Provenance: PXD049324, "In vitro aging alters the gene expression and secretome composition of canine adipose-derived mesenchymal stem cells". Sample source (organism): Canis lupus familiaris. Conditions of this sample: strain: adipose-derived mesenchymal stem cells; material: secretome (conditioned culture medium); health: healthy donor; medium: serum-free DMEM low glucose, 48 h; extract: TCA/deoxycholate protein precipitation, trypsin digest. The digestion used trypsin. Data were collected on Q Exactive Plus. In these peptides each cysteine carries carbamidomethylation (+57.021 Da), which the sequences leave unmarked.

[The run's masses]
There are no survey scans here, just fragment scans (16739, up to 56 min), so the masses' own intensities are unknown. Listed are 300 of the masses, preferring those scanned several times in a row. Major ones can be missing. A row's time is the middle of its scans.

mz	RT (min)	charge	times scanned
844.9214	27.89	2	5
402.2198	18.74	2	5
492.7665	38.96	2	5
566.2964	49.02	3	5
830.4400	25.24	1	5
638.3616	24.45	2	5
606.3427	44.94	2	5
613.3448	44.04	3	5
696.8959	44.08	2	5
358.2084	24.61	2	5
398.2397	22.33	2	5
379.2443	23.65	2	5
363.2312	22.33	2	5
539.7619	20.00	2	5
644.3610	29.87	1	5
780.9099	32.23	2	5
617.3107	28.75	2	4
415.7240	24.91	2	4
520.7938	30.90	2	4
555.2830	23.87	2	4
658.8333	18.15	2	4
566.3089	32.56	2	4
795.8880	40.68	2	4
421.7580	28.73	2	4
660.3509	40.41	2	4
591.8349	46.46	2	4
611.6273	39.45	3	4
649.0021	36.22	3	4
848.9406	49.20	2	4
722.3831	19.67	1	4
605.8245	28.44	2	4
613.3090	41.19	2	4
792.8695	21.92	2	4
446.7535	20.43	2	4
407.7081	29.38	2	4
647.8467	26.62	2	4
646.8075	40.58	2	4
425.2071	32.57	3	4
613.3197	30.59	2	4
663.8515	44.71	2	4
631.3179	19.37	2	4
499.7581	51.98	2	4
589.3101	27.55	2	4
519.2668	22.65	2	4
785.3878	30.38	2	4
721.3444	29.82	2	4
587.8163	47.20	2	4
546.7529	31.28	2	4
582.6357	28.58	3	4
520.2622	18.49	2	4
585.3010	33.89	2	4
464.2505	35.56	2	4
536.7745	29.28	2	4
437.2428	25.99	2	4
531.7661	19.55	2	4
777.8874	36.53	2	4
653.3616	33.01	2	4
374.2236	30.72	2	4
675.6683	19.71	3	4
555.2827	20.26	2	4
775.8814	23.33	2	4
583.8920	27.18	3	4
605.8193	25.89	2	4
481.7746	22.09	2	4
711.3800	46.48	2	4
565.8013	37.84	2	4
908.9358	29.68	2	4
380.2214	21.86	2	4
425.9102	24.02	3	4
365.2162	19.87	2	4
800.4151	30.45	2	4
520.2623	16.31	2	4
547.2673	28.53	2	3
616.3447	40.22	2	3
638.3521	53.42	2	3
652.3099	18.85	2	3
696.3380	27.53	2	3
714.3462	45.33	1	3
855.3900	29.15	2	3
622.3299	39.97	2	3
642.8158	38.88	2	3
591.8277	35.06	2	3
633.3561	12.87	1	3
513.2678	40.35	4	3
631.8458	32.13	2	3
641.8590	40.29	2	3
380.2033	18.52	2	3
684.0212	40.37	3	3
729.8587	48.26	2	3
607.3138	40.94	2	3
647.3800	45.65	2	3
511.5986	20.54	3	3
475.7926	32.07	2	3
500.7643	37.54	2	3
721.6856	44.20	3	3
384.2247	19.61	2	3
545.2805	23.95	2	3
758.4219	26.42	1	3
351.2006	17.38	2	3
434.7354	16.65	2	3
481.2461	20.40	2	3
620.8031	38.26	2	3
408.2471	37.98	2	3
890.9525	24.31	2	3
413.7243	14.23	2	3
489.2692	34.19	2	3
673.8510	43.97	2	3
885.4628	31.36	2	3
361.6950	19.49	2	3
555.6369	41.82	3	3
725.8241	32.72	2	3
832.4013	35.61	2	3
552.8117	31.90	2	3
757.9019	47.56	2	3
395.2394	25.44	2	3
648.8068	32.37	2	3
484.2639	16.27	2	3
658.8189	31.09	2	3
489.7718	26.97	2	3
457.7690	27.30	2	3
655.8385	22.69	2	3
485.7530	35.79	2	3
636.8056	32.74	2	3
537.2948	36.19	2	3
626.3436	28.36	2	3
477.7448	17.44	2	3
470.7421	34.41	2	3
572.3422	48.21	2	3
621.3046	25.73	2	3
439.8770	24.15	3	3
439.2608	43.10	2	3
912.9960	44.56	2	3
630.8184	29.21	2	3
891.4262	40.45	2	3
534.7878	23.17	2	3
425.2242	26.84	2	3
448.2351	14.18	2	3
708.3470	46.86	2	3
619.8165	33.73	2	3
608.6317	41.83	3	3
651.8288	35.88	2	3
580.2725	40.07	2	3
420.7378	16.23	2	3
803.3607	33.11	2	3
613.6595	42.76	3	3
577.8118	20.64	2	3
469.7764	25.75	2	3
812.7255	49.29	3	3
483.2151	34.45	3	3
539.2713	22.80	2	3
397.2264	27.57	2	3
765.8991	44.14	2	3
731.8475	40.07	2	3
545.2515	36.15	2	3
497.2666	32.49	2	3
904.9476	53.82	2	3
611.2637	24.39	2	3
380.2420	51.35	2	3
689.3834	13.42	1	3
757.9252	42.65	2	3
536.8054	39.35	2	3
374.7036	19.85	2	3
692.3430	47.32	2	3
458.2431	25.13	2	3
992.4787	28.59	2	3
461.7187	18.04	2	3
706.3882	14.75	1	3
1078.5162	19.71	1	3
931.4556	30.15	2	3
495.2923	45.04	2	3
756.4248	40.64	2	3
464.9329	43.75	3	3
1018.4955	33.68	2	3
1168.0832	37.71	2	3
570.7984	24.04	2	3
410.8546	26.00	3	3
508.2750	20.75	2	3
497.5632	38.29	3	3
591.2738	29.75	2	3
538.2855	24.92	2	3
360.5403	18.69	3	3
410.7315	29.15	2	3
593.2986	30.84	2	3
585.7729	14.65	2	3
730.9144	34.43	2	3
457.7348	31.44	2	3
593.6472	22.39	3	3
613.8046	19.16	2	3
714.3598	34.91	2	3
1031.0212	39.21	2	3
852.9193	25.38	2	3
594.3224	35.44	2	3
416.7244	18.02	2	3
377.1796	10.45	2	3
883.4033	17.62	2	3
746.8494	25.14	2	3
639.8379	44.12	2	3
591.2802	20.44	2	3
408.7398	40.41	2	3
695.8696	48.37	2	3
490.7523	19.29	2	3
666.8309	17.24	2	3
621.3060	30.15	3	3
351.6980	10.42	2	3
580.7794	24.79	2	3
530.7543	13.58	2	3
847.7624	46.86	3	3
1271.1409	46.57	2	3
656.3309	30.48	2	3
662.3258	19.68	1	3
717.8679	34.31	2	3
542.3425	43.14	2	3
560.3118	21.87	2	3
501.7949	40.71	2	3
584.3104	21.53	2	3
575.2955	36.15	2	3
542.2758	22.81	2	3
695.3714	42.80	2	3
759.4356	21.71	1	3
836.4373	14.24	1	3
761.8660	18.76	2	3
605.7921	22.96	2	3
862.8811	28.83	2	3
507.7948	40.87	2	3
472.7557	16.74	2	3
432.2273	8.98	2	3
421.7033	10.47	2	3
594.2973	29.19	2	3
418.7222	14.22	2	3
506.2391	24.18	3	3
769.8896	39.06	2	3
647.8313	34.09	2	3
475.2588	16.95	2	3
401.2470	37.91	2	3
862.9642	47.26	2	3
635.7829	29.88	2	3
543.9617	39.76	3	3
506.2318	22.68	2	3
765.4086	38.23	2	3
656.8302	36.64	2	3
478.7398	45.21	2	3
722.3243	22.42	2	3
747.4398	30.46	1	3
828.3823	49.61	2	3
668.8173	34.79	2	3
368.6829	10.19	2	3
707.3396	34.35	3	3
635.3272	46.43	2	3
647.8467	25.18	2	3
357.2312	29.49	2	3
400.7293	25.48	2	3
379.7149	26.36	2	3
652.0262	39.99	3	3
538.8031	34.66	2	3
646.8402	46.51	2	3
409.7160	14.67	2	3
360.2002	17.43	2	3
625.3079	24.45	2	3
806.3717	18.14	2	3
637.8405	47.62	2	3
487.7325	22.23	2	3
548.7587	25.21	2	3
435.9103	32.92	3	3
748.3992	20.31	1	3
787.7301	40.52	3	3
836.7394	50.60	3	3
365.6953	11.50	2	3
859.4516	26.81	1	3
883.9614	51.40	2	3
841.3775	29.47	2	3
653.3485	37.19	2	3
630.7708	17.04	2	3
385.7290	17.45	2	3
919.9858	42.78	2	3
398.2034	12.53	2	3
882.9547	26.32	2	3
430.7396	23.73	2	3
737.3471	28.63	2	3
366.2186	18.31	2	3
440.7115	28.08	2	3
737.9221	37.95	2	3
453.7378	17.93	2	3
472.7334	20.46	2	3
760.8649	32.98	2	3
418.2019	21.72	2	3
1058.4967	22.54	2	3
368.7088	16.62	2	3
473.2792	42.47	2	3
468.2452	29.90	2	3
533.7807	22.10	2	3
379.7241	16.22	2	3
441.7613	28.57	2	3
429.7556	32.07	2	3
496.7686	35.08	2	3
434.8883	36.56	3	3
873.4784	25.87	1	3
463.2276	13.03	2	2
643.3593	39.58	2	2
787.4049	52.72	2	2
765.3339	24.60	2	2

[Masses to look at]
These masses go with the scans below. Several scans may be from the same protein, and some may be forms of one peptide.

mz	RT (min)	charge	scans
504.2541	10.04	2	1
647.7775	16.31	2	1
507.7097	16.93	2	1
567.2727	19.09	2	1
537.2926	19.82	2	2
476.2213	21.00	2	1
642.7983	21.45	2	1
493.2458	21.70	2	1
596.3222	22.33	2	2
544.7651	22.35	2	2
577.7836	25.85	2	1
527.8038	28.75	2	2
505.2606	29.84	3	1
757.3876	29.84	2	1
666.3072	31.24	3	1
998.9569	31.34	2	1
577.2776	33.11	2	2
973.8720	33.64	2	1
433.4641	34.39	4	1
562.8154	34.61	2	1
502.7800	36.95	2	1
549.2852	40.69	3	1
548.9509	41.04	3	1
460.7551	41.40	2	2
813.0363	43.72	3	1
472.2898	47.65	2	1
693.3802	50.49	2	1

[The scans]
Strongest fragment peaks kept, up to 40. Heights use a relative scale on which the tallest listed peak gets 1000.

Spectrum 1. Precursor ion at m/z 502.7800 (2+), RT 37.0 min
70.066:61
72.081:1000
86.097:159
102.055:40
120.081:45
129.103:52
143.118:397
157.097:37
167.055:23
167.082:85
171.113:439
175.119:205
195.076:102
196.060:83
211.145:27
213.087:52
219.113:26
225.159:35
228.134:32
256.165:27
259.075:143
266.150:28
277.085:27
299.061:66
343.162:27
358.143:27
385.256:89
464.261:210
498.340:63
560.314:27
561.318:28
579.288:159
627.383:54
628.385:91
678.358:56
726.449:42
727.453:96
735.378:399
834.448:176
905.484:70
Peptide matches:
1) VAVGVDAFAR [high]
Source protein: Matrix remodeling-associated protein 8 (MXRA8, A0A8P0NKC9)
Peak annotations: 72.081 = Imm-V | 171.113 = b2 | 735.378 = y7 | 143.118 = a2 | 464.261 = y4 | 175.119 = y1 | 834.448 = y8 | 579.288 = y5 | 905.484 = y9 | 678.358 = y6 | 129.103 = internal VG-CO | 120.081 = Imm-F | 157.097 = internal VG | 228.134 = internal AVG | 256.165 = internal VGV | 343.162 = internal GVDA | 219.113 = internal AF

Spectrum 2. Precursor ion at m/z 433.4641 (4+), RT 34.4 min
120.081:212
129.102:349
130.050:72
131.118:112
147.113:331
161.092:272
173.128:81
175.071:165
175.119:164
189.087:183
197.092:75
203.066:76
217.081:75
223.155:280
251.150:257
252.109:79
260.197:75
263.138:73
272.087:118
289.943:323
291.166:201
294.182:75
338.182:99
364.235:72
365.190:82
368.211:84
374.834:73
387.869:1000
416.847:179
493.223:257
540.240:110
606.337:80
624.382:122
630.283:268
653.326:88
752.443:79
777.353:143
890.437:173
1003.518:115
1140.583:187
Peptide matches:
1) STDSSLHILFHSDGSK [high]
Source protein: Inactive serine protease PAMR1 (A0A8C0SN47)
Peak annotations: 129.102 = y1-H2O | 147.113 = y1 | 161.092 = a2 | 630.283 = y6 | 493.223 = y5 | 120.081 = Imm-F | 291.166 = y3 | 1140.583 = y10 | 189.087 = b2 | 890.437 = y8 | 777.353 = y7 | 1003.518 = y9 | 338.182 = internal SLH | 364.235 = internal LHI

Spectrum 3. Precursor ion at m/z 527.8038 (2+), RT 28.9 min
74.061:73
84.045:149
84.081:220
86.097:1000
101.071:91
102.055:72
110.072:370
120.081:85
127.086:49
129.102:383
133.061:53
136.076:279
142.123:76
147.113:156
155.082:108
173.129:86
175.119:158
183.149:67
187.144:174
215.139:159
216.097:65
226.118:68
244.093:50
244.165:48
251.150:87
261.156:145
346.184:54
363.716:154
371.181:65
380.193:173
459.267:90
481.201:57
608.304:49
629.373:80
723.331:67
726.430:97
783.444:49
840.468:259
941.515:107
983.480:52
Peptide matches:
1) ITGGPGLINGR [high]
Source protein: Inactive serine protease PAMR1 (A0A8C0SN47)
Peak annotations: 86.097 = Imm-L/I | 840.468 = y9 | 187.144 = a2 | 215.139 = b2 | 175.119 = y1 | 363.716 = y7²⁺ | 155.082 = internal GP | 941.515 = y10 | 726.430 = y7 | 459.267 = y4 | 629.373 = y6 | 74.061 = Imm-T | 216.097 = internal TGG | 346.184 = y3 | 127.086 = internal GP-CO | 783.444 = y8 | 244.165 = a3

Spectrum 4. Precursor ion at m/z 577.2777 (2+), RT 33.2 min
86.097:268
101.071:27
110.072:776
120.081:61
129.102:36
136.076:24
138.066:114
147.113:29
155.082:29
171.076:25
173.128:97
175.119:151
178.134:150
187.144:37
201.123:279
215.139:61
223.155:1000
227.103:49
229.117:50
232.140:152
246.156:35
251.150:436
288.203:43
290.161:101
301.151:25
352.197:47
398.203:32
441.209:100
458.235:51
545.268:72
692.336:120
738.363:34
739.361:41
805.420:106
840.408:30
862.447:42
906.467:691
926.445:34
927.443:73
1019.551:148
Peptide matches:
1) DLSTSFQEAR [fairly high]
Source protein: Inactive serine protease PAMR1 (A0A8C0SN47)
Peak annotations: 201.123 = a2 | 86.097 = Imm-L/I | 175.119 = y1 | 120.081 = Imm-F | 229.117 = b2 | 246.156 = y2 | 101.071 = Imm-Q

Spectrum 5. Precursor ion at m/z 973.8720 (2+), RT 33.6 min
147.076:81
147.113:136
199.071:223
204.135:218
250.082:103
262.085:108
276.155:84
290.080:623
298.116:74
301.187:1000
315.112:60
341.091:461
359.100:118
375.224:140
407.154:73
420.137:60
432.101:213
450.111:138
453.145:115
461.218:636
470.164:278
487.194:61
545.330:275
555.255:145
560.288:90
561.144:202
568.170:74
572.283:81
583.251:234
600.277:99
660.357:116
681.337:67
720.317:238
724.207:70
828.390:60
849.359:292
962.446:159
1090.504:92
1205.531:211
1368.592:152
Peptide matches:
1) ECCEYDQIECVCPGK [high]
Source protein: Inactive serine protease PAMR1 (A0A8C0SN47)
Peak annotations: 301.187 = y3 | 461.218 = y4 | 290.080 = b2 | 849.359 = y7 | 720.317 = y6 | 204.135 = y2 | 432.101 = b3-H2O | 1205.531 = y10 | 561.144 = b4-H2O | 962.446 = y8 | 1368.592 = y11 | 450.111 = b3 | 147.113 = y1 | 453.145 = internal CEY | 262.085 = a2 | 1090.504 = y9 | 560.288 = y5 | 568.170 = internal CEYD | 407.154 = internal YDQ | 724.207 = b5-H2O | 420.137 = internal CVC | 315.112 = internal CPG

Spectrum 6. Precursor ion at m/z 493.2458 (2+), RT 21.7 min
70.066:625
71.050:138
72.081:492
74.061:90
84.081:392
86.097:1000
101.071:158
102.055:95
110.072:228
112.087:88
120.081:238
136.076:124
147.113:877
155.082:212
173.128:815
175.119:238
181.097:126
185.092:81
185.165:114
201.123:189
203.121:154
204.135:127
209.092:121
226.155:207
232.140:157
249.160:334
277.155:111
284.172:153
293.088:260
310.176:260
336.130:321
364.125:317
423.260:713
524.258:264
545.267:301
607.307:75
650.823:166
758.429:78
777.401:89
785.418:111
Peptide matches:
1) [Gln->pyro-Glu]-QPPGVPHDR [fairly high]
Source protein: Matrix remodeling-associated protein 8 (MXRA8, A0A8P0NKC9)
Peak annotations: 70.066 = Imm-P | 72.081 = Imm-V | 524.258 = y4 | 175.119 = y1 | 110.072 = Imm-H | 101.071 = Imm-Q | 181.097 = a2 | 209.092 = b2 | 777.401 = y7 | 112.087 = Imm-R-NH3

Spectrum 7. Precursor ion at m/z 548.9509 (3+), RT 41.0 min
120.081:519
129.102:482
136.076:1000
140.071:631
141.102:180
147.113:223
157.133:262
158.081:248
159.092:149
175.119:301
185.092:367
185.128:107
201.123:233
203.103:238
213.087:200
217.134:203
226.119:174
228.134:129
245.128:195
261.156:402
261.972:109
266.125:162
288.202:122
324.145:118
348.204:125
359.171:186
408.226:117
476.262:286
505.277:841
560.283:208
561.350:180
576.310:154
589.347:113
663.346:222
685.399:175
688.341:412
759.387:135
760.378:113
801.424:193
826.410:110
Peptide matches:
1) ETPLHQLYSAPFNK [high]
Source protein: Inactive serine protease PAMR1 (A0A8C0SN47)
Peak annotations: 136.076 = Imm-Y | 505.277 = y4 | 120.081 = Imm-F | 129.102 = y1-H2O | 688.341 = b6-H2O | 261.156 = y2 | 476.262 = internal PLHQ | 203.103 = a2 | 147.113 = y1 | 663.346 = y6 | 560.283 = b5-H2O | 217.134 = internal PF-CO | 213.087 = b2-H2O | 245.128 = internal PF | 801.424 = b7-H2O | 359.171 = internal PFN | 266.125 = internal HQ | 576.310 = y5 | 348.204 = internal PLH | 408.226 = y3 | 589.347 = internal PLHQL | 826.410 = y7

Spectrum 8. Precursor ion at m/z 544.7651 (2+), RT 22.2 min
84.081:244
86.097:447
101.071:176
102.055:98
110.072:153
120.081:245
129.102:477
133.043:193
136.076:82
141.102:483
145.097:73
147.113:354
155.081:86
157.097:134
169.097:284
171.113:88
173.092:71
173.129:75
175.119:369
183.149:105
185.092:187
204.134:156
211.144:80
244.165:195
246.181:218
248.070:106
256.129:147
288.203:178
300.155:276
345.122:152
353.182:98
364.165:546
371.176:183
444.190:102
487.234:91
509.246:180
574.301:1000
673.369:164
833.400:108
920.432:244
Peptide matches:
1) APSCVPICGK [high]
Source protein: Inactive serine protease PAMR1 (A0A8C0SN47)
Peak annotations: 574.301 = y5 | 364.165 = y3 | 141.102 = a2 | 129.102 = y1-H2O | 86.097 = Imm-L/I | 147.113 = y1 | 169.097 = b2 | 920.432 = y8 | 84.081 = Imm-K-NH3 | 133.043 = Imm-C(cam) | 185.092 = internal PS | 371.176 = internal PIC | 509.246 = y9²⁺ | 673.369 = y6 | 204.134 = y2 | 345.122 = internal PSC | 256.129 = b3 | 157.097 = internal PS-CO | 833.400 = y7 | 248.070 = internal SC | 183.149 = internal PI-CO | 444.190 = internal PSCV | 211.144 = internal PI

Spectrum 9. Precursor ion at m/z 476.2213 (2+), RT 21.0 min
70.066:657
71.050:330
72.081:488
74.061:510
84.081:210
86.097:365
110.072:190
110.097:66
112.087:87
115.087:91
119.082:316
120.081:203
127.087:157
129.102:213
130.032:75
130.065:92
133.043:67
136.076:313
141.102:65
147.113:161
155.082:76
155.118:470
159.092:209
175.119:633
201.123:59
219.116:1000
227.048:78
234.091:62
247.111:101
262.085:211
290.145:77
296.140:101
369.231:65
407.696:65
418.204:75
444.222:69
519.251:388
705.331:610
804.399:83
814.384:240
Peptide matches:
1) M[Oxidation]VWTQDR [high]
Source protein: Matrix remodeling-associated protein 8 (MXRA8, A0A8P0NKC9)
Peak annotations: 219.116 = a2 | 175.119 = y1 | 705.331 = y5 | 74.061 = Imm-T | 72.081 = Imm-V | 519.251 = y4 | 159.092 = Imm-W | 247.111 = b2 | 112.087 = Imm-R-NH3 | 804.399 = y6 | 290.145 = y2 | 418.204 = y3 | 444.222 = parent-CH4SO²⁺

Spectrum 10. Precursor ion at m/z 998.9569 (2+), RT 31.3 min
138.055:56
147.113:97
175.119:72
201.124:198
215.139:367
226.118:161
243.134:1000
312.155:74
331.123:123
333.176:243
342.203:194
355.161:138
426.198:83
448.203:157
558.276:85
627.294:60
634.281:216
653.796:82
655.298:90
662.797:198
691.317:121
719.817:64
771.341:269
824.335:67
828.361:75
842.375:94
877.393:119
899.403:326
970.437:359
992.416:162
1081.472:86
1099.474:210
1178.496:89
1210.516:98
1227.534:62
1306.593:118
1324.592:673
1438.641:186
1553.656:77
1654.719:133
Peptide matches:
1) LEVTDNPQEAGAHWDGEK picked at isotope +1 [high]
Source protein: Matrix remodeling-associated protein 8 (MXRA8, A0A8P0NKC9)
Peak annotations: 243.134 = b2 | 1324.592 = y12 | 215.139 = a2 | 970.437 = y9 | 899.403 = y8 | 771.341 = y6 | 333.176 = y3 | 634.281 = y5 | 1099.474 = y10 | 662.797 = y12²⁺ | 201.124 = internal VT | 342.203 = b3 | 1438.641 = y13 | 226.118 = internal PQ | 448.203 = y4 | 355.161 = internal PQE | 1654.719 = y15 | 331.123 = internal TDN | 877.393 = y16²⁺ | 1306.593 = y12-H2O | 1210.516 = y11-NH3 | 147.113 = y1 | 842.375 = y7 | 655.298 = b6-NH3 | 1081.472 = y10-H2O | 558.276 = b5 | 426.198 = internal PQEA | 653.796 = y12-H2O²⁺ | 1553.656 = y14 | 719.817 = y13²⁺ | 1227.534 = y11

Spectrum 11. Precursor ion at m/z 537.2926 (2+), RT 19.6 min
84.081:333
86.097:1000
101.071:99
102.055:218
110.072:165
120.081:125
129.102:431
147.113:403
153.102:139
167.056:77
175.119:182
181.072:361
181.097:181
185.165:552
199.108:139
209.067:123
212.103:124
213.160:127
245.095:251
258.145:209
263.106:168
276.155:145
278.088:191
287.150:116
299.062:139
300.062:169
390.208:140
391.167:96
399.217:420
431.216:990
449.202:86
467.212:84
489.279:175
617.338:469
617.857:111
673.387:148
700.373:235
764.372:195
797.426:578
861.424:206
Peptide matches:
1) VLPM[Oxidation]QVQSR [high]
Source protein: Inactive serine protease PAMR1 (A0A8C0SN47)
Peak annotations: 86.097 = Imm-L/I | 431.216 = y7²⁺ | 797.426 = y7-CH4SO | 185.165 = a2 | 617.338 = y5 | 399.217 = y7-CH4SO²⁺ | 700.373 = y6-CH4SO | 861.424 = y7 | 764.372 = y6 | 175.119 = y1 | 489.279 = y4 | 390.208 = y3 | 213.160 = b2 | 101.071 = Imm-Q

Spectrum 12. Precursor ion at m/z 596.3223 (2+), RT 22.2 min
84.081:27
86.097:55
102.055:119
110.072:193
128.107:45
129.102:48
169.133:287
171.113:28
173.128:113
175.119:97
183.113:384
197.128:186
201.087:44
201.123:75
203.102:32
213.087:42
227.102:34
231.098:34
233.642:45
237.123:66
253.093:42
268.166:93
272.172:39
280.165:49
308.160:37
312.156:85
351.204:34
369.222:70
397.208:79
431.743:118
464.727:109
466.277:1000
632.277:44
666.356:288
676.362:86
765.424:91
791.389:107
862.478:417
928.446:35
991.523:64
Peptide matches:
1) VTEPVAEPPPR [high]
Source protein: Matrix remodeling-associated protein 8 (MXRA8, A0A8P0NKC9)
Peak annotations: 466.277 = y4 | 862.478 = y8 | 183.113 = b2-H2O | 666.356 = y6 | 169.133 = internal PV-CO | 197.128 = internal PV | 102.055 = Imm-E | 431.743 = y8²⁺ | 173.128 = a2 | 175.119 = y1 | 268.166 = internal PVA | 765.424 = y7 | 312.156 = b3-H2O | 397.208 = internal EPVA | 201.123 = b2 | 369.222 = y3 | 991.523 = y9 | 201.087 = internal AE | 213.087 = internal TE-H2O | 272.172 = y2 | 227.102 = internal EP | 231.098 = internal TE | 203.102 = internal TE-CO | 171.113 = internal VA

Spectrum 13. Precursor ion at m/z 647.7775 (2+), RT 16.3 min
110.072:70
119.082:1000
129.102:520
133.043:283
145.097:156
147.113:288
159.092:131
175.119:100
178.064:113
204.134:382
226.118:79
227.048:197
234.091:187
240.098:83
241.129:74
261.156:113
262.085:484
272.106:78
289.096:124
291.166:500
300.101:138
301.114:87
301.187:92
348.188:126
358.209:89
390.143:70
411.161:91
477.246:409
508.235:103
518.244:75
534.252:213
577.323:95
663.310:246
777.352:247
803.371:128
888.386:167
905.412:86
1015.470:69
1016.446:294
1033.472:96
Peptide matches:
1) TCQQNGEWSGK [high]
Source protein: Inactive serine protease PAMR1 (A0A8C0SN47)
Peak annotations: 129.102 = y1-H2O | 291.166 = y3 | 262.085 = b2 | 477.246 = y4 | 204.134 = y2 | 1016.446 = y9-NH3 | 147.113 = y1 | 133.043 = Imm-C(cam) | 777.352 = y7 | 663.310 = y6 | 234.091 = a2 | 888.386 = y8-NH3 | 159.092 = Imm-W | 289.096 = internal CQ | 508.235 = y9-H2O²⁺ | 1033.472 = y9 | 301.114 = internal NGE | 905.412 = y8 | 390.143 = b3

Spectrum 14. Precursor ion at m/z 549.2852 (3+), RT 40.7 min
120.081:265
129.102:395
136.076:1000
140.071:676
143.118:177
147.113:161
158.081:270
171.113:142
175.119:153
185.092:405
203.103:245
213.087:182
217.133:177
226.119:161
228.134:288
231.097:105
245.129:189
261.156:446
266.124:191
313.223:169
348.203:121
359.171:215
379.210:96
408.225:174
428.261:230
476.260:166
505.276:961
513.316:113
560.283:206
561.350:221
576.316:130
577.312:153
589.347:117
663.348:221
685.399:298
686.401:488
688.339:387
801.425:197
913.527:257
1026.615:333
Peptide matches:
1) ETPLHQLYSAPFNK picked at isotope +1 [high]
Source protein: Inactive serine protease PAMR1 (A0A8C0SN47)
Peak annotations: 136.076 = Imm-Y | 505.276 = y4 | 261.156 = y2 | 129.102 = y1-H2O | 688.339 = b6-H2O | 120.081 = Imm-F | 203.103 = a2 | 663.348 = y6 | 359.171 = internal PFN | 560.283 = b5-H2O | 801.425 = b7-H2O | 266.124 = internal HQ | 245.129 = internal PF | 213.087 = b2-H2O | 217.133 = internal PF-CO | 408.225 = y3 | 476.260 = internal PLHQ | 147.113 = y1 | 576.316 = y5 | 348.203 = internal PLH | 589.347 = internal PLHQL | 231.097 = b2 | 379.210 = internal LHQ

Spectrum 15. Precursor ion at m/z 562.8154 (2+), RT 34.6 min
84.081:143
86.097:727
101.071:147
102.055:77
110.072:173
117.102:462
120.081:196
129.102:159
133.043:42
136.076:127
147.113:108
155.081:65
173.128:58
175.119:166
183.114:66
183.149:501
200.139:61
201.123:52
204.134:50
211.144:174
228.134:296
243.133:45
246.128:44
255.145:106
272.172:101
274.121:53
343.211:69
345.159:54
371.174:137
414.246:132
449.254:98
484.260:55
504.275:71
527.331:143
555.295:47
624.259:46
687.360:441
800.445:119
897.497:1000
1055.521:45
Peptide matches:
1) VQPICLAAPR [high]
Source protein: Inactive serine protease PAMR1 (A0A8C0SN47)
Peak annotations: 897.497 = y8 | 86.097 = Imm-L/I | 183.149 = internal PI-CO | 687.360 = y6 | 228.134 = b2 | 211.144 = internal PI | 175.119 = y1 | 101.071 = Imm-Q | 527.331 = y5 | 371.174 = internal PIC | 414.246 = y4 | 800.445 = y7 | 255.145 = y2-NH3 | 272.172 = y2 | 449.254 = y8²⁺ | 343.211 = y3 | 200.139 = a2 | 484.260 = internal PICL | 345.159 = internal CLA | 274.121 = internal IC | 555.295 = internal PICLA | 246.128 = internal IC-CO | 133.043 = Imm-C(cam)

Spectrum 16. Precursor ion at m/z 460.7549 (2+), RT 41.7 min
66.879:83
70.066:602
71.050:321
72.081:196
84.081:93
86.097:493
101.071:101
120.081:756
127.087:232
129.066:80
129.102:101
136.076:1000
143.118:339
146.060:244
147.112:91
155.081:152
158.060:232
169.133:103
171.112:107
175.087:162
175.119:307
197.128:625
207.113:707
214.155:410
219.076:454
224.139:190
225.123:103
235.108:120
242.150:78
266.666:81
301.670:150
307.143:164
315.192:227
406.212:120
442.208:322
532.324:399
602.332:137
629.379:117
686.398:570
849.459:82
Peptide matches:
1) AYGPPFLR [high]
Source protein: Matrix remodeling-associated protein 8 (MXRA8, A0A8P0NKC9)
Peak annotations: 136.076 = Imm-Y | 120.081 = Imm-F | 207.113 = a2 | 70.066 = Imm-P | 686.398 = y6 | 86.097 = Imm-L/I | 532.324 = y4 | 175.119 = y1 | 127.087 = internal GP-CO | 315.192 = y5²⁺ | 155.081 = internal GP | 235.108 = b2 | 629.379 = y5 | 849.459 = y7 | 266.666 = y4²⁺

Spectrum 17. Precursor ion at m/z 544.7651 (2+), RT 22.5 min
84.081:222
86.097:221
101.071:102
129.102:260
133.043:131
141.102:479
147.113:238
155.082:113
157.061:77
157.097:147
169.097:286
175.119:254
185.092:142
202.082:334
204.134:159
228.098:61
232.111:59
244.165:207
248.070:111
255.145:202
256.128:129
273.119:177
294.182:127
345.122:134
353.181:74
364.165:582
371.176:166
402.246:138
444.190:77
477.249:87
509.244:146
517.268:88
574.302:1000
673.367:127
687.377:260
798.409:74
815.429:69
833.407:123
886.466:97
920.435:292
The same precursor as scan 8 and at about the same time. The peaks in common include scan 8's y1, y2, y3, y5, y6, y7, y8 and y9²⁺.
Peptide matches:
1) APSCVPICGK [high]
Source protein: Inactive serine protease PAMR1 (A0A8C0SN47)
Peak annotations: 574.302 = y5 | 364.165 = y3 | 141.102 = a2 | 920.435 = y8 | 169.097 = b2 | 129.102 = y1-H2O | 147.113 = y1 | 84.081 = Imm-K-NH3 | 86.097 = Imm-L/I | 371.176 = internal PIC | 204.134 = y2 | 157.097 = internal PS-CO | 509.244 = y9²⁺ | 185.092 = internal PS | 345.122 = internal PSC | 133.043 = Imm-C(cam) | 256.128 = b3 | 673.367 = y6 | 833.407 = y7 | 248.070 = internal SC | 477.249 = y4 | 444.190 = internal PSCV

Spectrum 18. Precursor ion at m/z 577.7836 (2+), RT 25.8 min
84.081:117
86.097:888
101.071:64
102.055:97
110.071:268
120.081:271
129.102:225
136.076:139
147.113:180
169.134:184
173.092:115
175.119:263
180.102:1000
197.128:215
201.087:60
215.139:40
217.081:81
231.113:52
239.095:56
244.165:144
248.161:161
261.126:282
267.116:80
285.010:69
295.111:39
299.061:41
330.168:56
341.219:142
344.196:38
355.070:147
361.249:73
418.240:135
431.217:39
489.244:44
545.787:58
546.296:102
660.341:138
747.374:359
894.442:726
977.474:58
Peptide matches:
1) LM[Oxidation]FSNQGSVR [high]
Source protein: N-acetylglucosamine-6-sulfatase (GNS, A0A8C0TCU5)
Peak annotations: 86.097 = Imm-L/I | 894.442 = y8 | 747.374 = y7 | 261.126 = b2 | 120.081 = Imm-F | 175.119 = y1 | 197.128 = b2-CH4SO | 660.341 = y6 | 418.240 = y4 | 546.296 = y5 | 267.116 = internal M[Oxidation]F-CO | 101.071 = Imm-Q | 545.787 = parent-CH4SO²⁺ | 977.474 = y9-CH4SO | 295.111 = internal M[Oxidation]F | 344.196 = y3-NH3

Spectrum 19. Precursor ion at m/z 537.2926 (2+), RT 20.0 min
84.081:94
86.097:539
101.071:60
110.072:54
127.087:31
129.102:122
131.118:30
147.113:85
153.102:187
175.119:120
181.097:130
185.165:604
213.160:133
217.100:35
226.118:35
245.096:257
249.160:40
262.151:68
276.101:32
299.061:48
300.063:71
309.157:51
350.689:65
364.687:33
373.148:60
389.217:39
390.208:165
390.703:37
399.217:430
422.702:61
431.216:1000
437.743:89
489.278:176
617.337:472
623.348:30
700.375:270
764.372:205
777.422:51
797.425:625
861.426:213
Same precursor as scan 11 and at about the same time. Shared peaks include scan 11's b2, y1, y3, y4, y5, y6, y7 and y7²⁺.
Peptide matches:
1) VLPM[Oxidation]QVQSR [high]
Source protein: Inactive serine protease PAMR1 (A0A8C0SN47)
Peak annotations: 431.216 = y7²⁺ | 797.425 = y7-CH4SO | 185.165 = a2 | 86.097 = Imm-L/I | 617.337 = y5 | 399.217 = y7-CH4SO²⁺ | 700.375 = y6-CH4SO | 245.096 = internal PM[Oxidation] | 861.426 = y7 | 764.372 = y6 | 489.278 = y4 | 390.208 = y3 | 213.160 = b2 | 175.119 = y1 | 262.151 = y2 | 422.702 = y7-NH3²⁺ | 101.071 = Imm-Q | 217.100 = internal PM[Oxidation]-CO | 276.101 = internal M[Oxidation]Q

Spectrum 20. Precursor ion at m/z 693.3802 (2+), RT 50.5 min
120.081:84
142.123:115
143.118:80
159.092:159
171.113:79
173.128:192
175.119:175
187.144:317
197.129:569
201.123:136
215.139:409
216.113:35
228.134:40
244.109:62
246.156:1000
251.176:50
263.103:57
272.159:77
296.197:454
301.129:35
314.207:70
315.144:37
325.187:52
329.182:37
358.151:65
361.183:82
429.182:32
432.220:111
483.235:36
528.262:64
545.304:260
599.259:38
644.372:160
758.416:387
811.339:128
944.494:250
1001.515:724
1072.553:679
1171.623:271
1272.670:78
Peptide matches:
1) ITVAGWNVLADAR [high]
Source protein: Inactive serine protease PAMR1 (A0A8C0SN47)
Peak annotations: 246.156 = y2 | 1001.515 = y9 | 1072.553 = y10 | 197.129 = b2-H2O | 296.197 = b3-H2O | 215.139 = b2 | 758.416 = y7 | 187.144 = a2 | 1171.623 = y11 | 545.304 = y5 | 944.494 = y8 | 173.128 = internal TV-CO | 175.119 = y1 | 644.372 = y6 | 159.092 = Imm-W | 201.123 = internal TV | 432.220 = y4 | 361.183 = y3 | 143.118 = internal VA-CO | 171.113 = internal VA | 1272.670 = y12 | 272.159 = internal TVA | 314.207 = b3 | 358.151 = internal GWN | 528.262 = y10-NH3²⁺ | 244.109 = internal GW | 228.134 = internal VAG | 329.182 = internal TVAG | 315.144 = internal AGW | 216.113 = internal GW-CO | 301.129 = internal WN

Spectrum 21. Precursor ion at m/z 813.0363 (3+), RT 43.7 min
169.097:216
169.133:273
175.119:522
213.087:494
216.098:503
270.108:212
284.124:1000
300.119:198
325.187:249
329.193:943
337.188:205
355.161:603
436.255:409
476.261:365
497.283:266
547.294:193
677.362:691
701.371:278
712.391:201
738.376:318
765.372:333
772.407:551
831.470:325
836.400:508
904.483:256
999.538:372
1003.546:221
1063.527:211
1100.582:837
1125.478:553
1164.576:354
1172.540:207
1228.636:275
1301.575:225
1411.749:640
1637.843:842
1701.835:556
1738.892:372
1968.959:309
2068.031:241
Peptide matches:
1) DPAAPSDICM[Oxidation]AQTGGIAAM[Oxidation]AFPGR [fairly high]
Source protein: Inactive serine protease PAMR1 (A0A8C0SN47)
Peak annotations: 284.124 = b3 | 329.193 = y3 | 1100.582 = y12-CH4SO | 355.161 = b4 | 772.407 = y8-CH4SO | 175.119 = y1 | 836.400 = y8 | 216.098 = internal TGG | 213.087 = b2 | 999.538 = y11-CH4SO | 476.261 = y4 | 1164.576 = y12 | 765.372 = y7 | 701.371 = y7-CH4SO | 1228.636 = y13-CH4SO | 1063.527 = y11 | 337.188 = internal PAAP | 300.119 = internal PSD | 547.294 = y5

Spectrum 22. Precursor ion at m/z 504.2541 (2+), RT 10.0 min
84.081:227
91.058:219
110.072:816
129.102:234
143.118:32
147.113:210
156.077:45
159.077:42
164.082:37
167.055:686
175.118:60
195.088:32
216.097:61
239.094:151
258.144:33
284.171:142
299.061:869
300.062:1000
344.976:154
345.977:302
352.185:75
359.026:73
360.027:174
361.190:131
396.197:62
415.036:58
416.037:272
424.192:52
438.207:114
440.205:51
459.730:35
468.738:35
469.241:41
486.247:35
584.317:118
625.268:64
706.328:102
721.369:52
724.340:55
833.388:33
Peptide matches:
1) ASGAHGGSVHK [high]
Source protein: Inactive serine protease PAMR1 (A0A8C0SN47)
Peak annotations: 110.072 = Imm-H | 129.102 = y1-H2O | 84.081 = Imm-K-NH3 | 147.113 = y1 | 284.171 = y2 | 361.190 = y7²⁺ | 584.317 = y6 | 706.328 = b9-H2O | 352.185 = y7-H2O²⁺ | 625.268 = b8 | 396.197 = a5 | 216.097 = b3 | 724.340 = b9 | 721.369 = y7 | 424.192 = b5 | 159.077 = b2 | 469.241 = y10²⁺ 13C | 468.738 = y10²⁺ | 459.730 = y10-H2O²⁺

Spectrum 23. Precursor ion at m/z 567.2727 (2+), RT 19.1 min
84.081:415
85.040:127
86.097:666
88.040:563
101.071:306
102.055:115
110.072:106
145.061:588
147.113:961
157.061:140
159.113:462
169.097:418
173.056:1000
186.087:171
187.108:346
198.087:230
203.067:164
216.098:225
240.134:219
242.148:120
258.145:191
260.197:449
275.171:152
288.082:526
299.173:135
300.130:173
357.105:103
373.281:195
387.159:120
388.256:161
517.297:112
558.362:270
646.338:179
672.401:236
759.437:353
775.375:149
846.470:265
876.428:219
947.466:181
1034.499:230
Peptide matches:
1) DGDSSNGQIIK [high]
Source protein: Inactive serine protease PAMR1 (A0A8C0SN47)
Peak annotations: 173.056 = b2 | 147.113 = y1 | 86.097 = Imm-L/I | 145.061 = a2 | 88.040 = a1 | 288.082 = b3 | 260.197 = y2 | 84.081 = Imm-K-NH3 | 759.437 = y7 | 101.071 = Imm-Q | 558.362 = y5 | 846.470 = y8 | 672.401 = y6 | 373.281 = y3 | 300.130 = internal NGQ | 186.087 = internal GQ | 203.067 = internal DS | 299.173 = internal GQI | 387.159 = internal SNGQ | 242.148 = internal QI | 357.105 = b4-H2O
Probably co-isolated: VSATEEELQK, 2+, precursor 567.29. Ions: 187.108 = b2 | 258.145 = b3 | 275.171 = y2 | 388.256 = y3 | 517.297 = y4 | 646.338 = y5 | 876.428 = y7 | 947.466 = y8 | 1034.499 = y9

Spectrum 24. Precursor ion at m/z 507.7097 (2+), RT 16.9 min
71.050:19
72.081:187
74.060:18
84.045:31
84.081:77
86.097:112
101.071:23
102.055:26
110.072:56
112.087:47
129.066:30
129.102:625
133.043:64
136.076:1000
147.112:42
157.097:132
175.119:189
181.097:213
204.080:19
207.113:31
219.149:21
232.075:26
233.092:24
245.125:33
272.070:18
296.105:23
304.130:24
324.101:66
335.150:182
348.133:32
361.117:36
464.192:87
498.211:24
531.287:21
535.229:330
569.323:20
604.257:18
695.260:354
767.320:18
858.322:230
Peptide matches:
1) GVYCAECR [high]
Source protein: Inactive serine protease PAMR1 (A0A8C0SN47)
Peak annotations: 136.076 = Imm-Y | 129.102 = a2 | 695.260 = y5 | 535.229 = y4 | 858.322 = y6 | 175.119 = y1 | 72.081 = Imm-V | 335.150 = y2 | 157.097 = b2 | 464.192 = y3 | 324.101 = internal YC | 133.043 = Imm-C(cam) | 112.087 = Imm-R-NH3 | 361.117 = internal CAE | 348.133 = y5²⁺ | 84.045 = Imm-E-H2O | 232.075 = internal CA | 102.055 = Imm-E | 296.105 = internal YC-CO | 204.080 = internal CA-CO

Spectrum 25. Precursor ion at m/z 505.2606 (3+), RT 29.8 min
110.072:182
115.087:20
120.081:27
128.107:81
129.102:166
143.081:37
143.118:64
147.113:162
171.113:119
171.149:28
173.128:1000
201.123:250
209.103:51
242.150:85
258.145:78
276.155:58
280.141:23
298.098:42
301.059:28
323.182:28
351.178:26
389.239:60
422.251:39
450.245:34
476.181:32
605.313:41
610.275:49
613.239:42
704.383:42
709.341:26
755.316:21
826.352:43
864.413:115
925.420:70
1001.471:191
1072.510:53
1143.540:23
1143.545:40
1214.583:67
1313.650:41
Peptide matches:
1) TVVAAAHCVTDLEK [high]
Source protein: Inactive serine protease PAMR1 (A0A8C0SN47)
Peak annotations: 173.128 = a2 | 201.123 = b2 | 1001.471 = y8 | 110.072 = Imm-H | 129.102 = y1-H2O | 147.113 = y1 | 171.113 = internal VA | 864.413 = y7 | 242.150 = internal VAA | 258.145 = y2-H2O | 1214.583 = y11 | 143.118 = internal VA-CO | 389.239 = y3 | 276.155 = y2 | 1072.510 = y9 | 209.103 = internal AH | 704.383 = y6 | 298.098 = internal HC | 1313.650 = y12 | 605.313 = y5 | 1143.545 = y10 | 143.081 = internal AA | 476.181 = internal CVTD | 351.178 = internal AAAH | 280.141 = internal AAH | 115.087 = internal AA-CO

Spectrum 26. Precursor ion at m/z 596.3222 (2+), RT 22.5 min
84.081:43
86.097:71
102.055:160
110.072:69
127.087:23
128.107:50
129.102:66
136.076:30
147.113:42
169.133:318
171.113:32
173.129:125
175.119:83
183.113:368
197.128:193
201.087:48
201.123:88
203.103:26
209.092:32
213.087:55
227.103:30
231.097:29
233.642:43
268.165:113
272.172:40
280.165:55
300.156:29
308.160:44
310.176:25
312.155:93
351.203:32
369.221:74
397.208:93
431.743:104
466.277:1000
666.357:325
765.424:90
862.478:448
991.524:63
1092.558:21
The same precursor as scan 12 and at about the same time. The peaks in common include that scan's y2, y3, y4, y6, y7, y8, y8²⁺ and y9.
Peptide matches:
1) VTEPVAEPPPR [high]
Source protein: Matrix remodeling-associated protein 8 (MXRA8, A0A8P0NKC9)
Peak annotations: 466.277 = y4 | 862.478 = y8 | 183.113 = b2-H2O | 666.357 = y6 | 169.133 = internal PV-CO | 197.128 = internal PV | 102.055 = Imm-E | 173.129 = a2 | 268.165 = internal PVA | 431.743 = y8²⁺ | 397.208 = internal EPVA | 312.155 = b3-H2O | 765.424 = y7 | 201.123 = b2 | 175.119 = y1 | 369.221 = y3 | 991.524 = y9 | 213.087 = internal TE-H2O | 201.087 = internal AE | 272.172 = y2 | 209.092 = internal EP-H2O | 171.113 = internal VA | 227.103 = internal EP | 300.156 = internal VAE | 231.097 = internal TE | 203.103 = internal TE-CO | 1092.558 = y10

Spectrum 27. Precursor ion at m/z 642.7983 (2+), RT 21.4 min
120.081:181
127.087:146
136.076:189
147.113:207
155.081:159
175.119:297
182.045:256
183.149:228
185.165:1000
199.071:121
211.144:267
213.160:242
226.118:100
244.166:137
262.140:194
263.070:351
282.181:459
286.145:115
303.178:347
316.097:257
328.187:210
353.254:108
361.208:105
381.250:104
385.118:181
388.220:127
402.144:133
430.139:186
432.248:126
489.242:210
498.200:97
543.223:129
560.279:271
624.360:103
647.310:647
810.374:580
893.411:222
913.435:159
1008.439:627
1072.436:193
Peptide matches:
1) LVDM[Oxidation]YSAGEQR [high]
Source protein: Matrix remodeling-associated protein 8 (MXRA8, A0A8P0NKC9)
Peak annotations: 185.165 = a2 | 647.310 = y6 | 1008.439 = y9-CH4SO | 810.374 = y7 | 263.070 = internal DM[Oxidation] | 303.178 = y2 | 175.119 = y1 | 560.279 = y5 | 213.160 = b2 | 893.411 = y8-CH4SO | 489.242 = y4 | 328.187 = b3 | 1072.436 = y9 | 136.076 = Imm-Y

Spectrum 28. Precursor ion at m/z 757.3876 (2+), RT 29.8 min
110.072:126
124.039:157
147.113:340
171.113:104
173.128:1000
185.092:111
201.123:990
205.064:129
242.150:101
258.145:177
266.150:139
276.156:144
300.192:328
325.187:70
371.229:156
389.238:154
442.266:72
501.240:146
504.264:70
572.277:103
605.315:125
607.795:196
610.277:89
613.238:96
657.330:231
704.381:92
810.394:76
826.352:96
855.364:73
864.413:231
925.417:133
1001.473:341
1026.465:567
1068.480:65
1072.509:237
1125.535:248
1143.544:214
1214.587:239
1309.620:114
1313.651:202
Same neutral mass as scan 25, at another charge and at about the same time. Recurring here: that scan's y5, y6, y7, y8, y9, y10, y11 and y12.
Peptide matches:
1) TVVAAAHCVTDLEK [high]
Source protein: Inactive serine protease PAMR1 (A0A8C0SN47)
Peak annotations: 173.128 = a2 | 201.123 = b2 | 1001.473 = y8 | 147.113 = y1 | 300.192 = b3 | 1125.535 = b11 | 1214.587 = y11 | 1072.509 = y9 | 657.330 = y12²⁺ | 864.413 = y7 | 1143.544 = y10 | 1313.651 = y12 | 607.795 = y11²⁺ | 258.145 = y2-H2O | 371.229 = b4 | 389.238 = y3 | 501.240 = y8²⁺ | 276.156 = y2 | 110.072 = Imm-H | 605.315 = y5 | 171.113 = internal VA | 572.277 = y10²⁺ | 242.150 = internal VAA | 704.381 = y6 | 810.394 = b8 | 442.266 = b5 | 504.264 = y4

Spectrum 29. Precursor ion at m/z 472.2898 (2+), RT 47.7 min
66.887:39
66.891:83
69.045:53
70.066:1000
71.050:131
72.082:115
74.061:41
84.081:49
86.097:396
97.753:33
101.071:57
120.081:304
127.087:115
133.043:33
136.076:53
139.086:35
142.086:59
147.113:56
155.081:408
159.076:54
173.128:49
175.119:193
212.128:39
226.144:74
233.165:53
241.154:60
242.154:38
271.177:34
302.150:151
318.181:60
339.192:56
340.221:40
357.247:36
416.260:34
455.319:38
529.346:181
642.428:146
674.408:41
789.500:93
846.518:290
Peptide matches:
1) PGFIIQLR [high]
Source protein: Inactive serine protease PAMR1 (A0A8C0SN47)
Peak annotations: 70.066 = Imm-P | 155.081 = b2 | 86.097 = Imm-L/I | 120.081 = Imm-F | 846.518 = y7 | 175.119 = y1 | 529.346 = y4 | 302.150 = b3 | 642.428 = y5 | 127.087 = a2 | 789.500 = y6 | 318.181 = internal GFI | 101.071 = Imm-Q | 271.177 = y2-NH3 | 416.260 = y3

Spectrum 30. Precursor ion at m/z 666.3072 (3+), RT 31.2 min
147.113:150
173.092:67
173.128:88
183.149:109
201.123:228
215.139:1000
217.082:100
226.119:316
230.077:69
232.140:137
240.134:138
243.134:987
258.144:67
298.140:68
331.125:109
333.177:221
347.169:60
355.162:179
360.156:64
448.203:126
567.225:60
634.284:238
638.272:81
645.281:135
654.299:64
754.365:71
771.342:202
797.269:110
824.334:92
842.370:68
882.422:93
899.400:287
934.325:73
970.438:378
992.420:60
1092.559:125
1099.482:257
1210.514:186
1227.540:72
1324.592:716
Peptide matches:
1) LEVTDNPQEAGAHWDGEK picked at isotope +1 [high]
Source protein: Matrix remodeling-associated protein 8 (MXRA8, A0A8P0NKC9)
Peak annotations: 215.139 = a2 | 243.134 = b2 | 1324.592 = y12 | 970.438 = y9 | 226.119 = internal PQ | 899.400 = y8 | 1099.482 = y10 | 634.284 = y5 | 201.123 = internal VT | 333.177 = y3 | 771.342 = y6 | 1210.514 = y11-NH3 | 355.162 = internal PQE | 147.113 = y1 | 448.203 = y4 | 331.125 = internal TDN | 217.082 = internal TD | 173.128 = internal VT-CO | 1227.540 = y11 | 230.077 = internal DN | 258.144 = y2-H2O

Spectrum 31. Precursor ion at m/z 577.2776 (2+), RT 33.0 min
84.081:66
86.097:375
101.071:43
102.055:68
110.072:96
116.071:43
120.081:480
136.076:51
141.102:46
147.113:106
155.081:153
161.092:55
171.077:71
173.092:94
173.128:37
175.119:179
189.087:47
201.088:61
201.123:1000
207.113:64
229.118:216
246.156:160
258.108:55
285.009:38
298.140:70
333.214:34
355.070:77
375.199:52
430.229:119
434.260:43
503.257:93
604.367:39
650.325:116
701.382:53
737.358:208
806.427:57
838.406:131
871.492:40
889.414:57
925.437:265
Same precursor as scan 4 and at about the same time. Shared peaks include scan 4's b2, y1 and y2.
Peptide matches:
1) DLSTSFQEAR [high]
Source protein: Inactive serine protease PAMR1 (A0A8C0SN47)
Peak annotations: 201.123 = a2 | 120.081 = Imm-F | 86.097 = Imm-L/I | 925.437 = y8 | 229.118 = b2 | 737.358 = y6 | 175.119 = y1 | 246.156 = y2 | 838.406 = y7 | 650.325 = y5 | 503.257 = y4 | 171.077 = internal ST-H2O | 298.140 = b3-H2O | 102.055 = Imm-E | 161.092 = internal ST-CO | 258.108 = internal QE | 375.199 = y3 | 189.087 = internal ST | 101.071 = Imm-Q
Probably co-isolated: EAFSDGITSVK, 2+, precursor 577.29. Ions: 147.113 = y1 | 201.088 = b2 | 333.214 = y3 | 434.260 = y4 | 604.367 = y6 | 806.427 = y8

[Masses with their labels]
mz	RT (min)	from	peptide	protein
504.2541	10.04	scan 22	ASGAHGGSVHK	Inactive serine protease PAMR1 (A0A8C0SN47)
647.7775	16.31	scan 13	TCQQNGEWSGK	Inactive serine protease PAMR1 (A0A8C0SN47)
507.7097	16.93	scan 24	GVYCAECR	Inactive serine protease PAMR1 (A0A8C0SN47)
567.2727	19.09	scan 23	DGDSSNGQIIK	Inactive serine protease PAMR1 (A0A8C0SN47)
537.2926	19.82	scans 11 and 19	VLPM[Oxidation]QVQSR	Inactive serine protease PAMR1 (A0A8C0SN47)
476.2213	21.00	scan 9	M[Oxidation]VWTQDR	MXRA8
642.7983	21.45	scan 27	LVDM[Oxidation]YSAGEQR	MXRA8
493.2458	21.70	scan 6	[Gln->pyro-Glu]-QPPGVPHDR	MXRA8
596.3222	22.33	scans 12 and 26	VTEPVAEPPPR	MXRA8
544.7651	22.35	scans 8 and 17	APSCVPICGK	Inactive serine protease PAMR1 (A0A8C0SN47)
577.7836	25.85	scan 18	LM[Oxidation]FSNQGSVR	GNS
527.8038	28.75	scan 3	ITGGPGLINGR	Inactive serine protease PAMR1 (A0A8C0SN47)
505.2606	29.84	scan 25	TVVAAAHCVTDLEK	Inactive serine protease PAMR1 (A0A8C0SN47)
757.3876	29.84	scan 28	TVVAAAHCVTDLEK	Inactive serine protease PAMR1 (A0A8C0SN47)
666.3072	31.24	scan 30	LEVTDNPQEAGAHWDGEK picked at isotope +1	MXRA8
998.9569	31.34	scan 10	LEVTDNPQEAGAHWDGEK picked at isotope +1	MXRA8
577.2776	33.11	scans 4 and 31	DLSTSFQEAR	Inactive serine protease PAMR1 (A0A8C0SN47)
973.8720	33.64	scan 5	ECCEYDQIECVCPGK	Inactive serine protease PAMR1 (A0A8C0SN47)
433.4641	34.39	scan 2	STDSSLHILFHSDGSK	Inactive serine protease PAMR1 (A0A8C0SN47)
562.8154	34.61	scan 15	VQPICLAAPR	Inactive serine protease PAMR1 (A0A8C0SN47)
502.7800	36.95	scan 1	VAVGVDAFAR	MXRA8
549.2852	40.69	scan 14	ETPLHQLYSAPFNK picked at isotope +1	Inactive serine protease PAMR1 (A0A8C0SN47)
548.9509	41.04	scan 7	ETPLHQLYSAPFNK	Inactive serine protease PAMR1 (A0A8C0SN47)
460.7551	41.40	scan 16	AYGPPFLR	MXRA8
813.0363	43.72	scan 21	DPAAPSDICM[Oxidation]AQTGGIAAM[Oxidation]AFPGR	Inactive serine protease PAMR1 (A0A8C0SN47)
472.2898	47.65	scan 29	PGFIIQLR	Inactive serine protease PAMR1 (A0A8C0SN47)
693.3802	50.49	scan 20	ITVAGWNVLADAR	Inactive serine protease PAMR1 (A0A8C0SN47)

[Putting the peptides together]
- Scans 1, 6, 9, 10, 12, 16, 26, 27 and 30: 7 peptides of Matrix remodeling-associated protein 8 (MXRA8, A0A8P0NKC9). These scans cover residues 59-65, 89-99, 155-172, 211-219, 234-241, 244-253 and 292-302 of its 453 residues.
- Scans 2, 3, 4, 5, 7, 8, 11, 13, 14, 15, 17, 19, 20, 21, 22, 23, 24, 25, 28, 29 and 31: 16 peptides of Inactive serine protease PAMR1 (A0A8C0SN47). These scans cover residues 178-192, 244-251, 292-299, 320-330, 343-358, 427-437, 462-472, 493-515, 573-582, 606-616, 632-645, 710-742 and 787-810 of its 854 residues.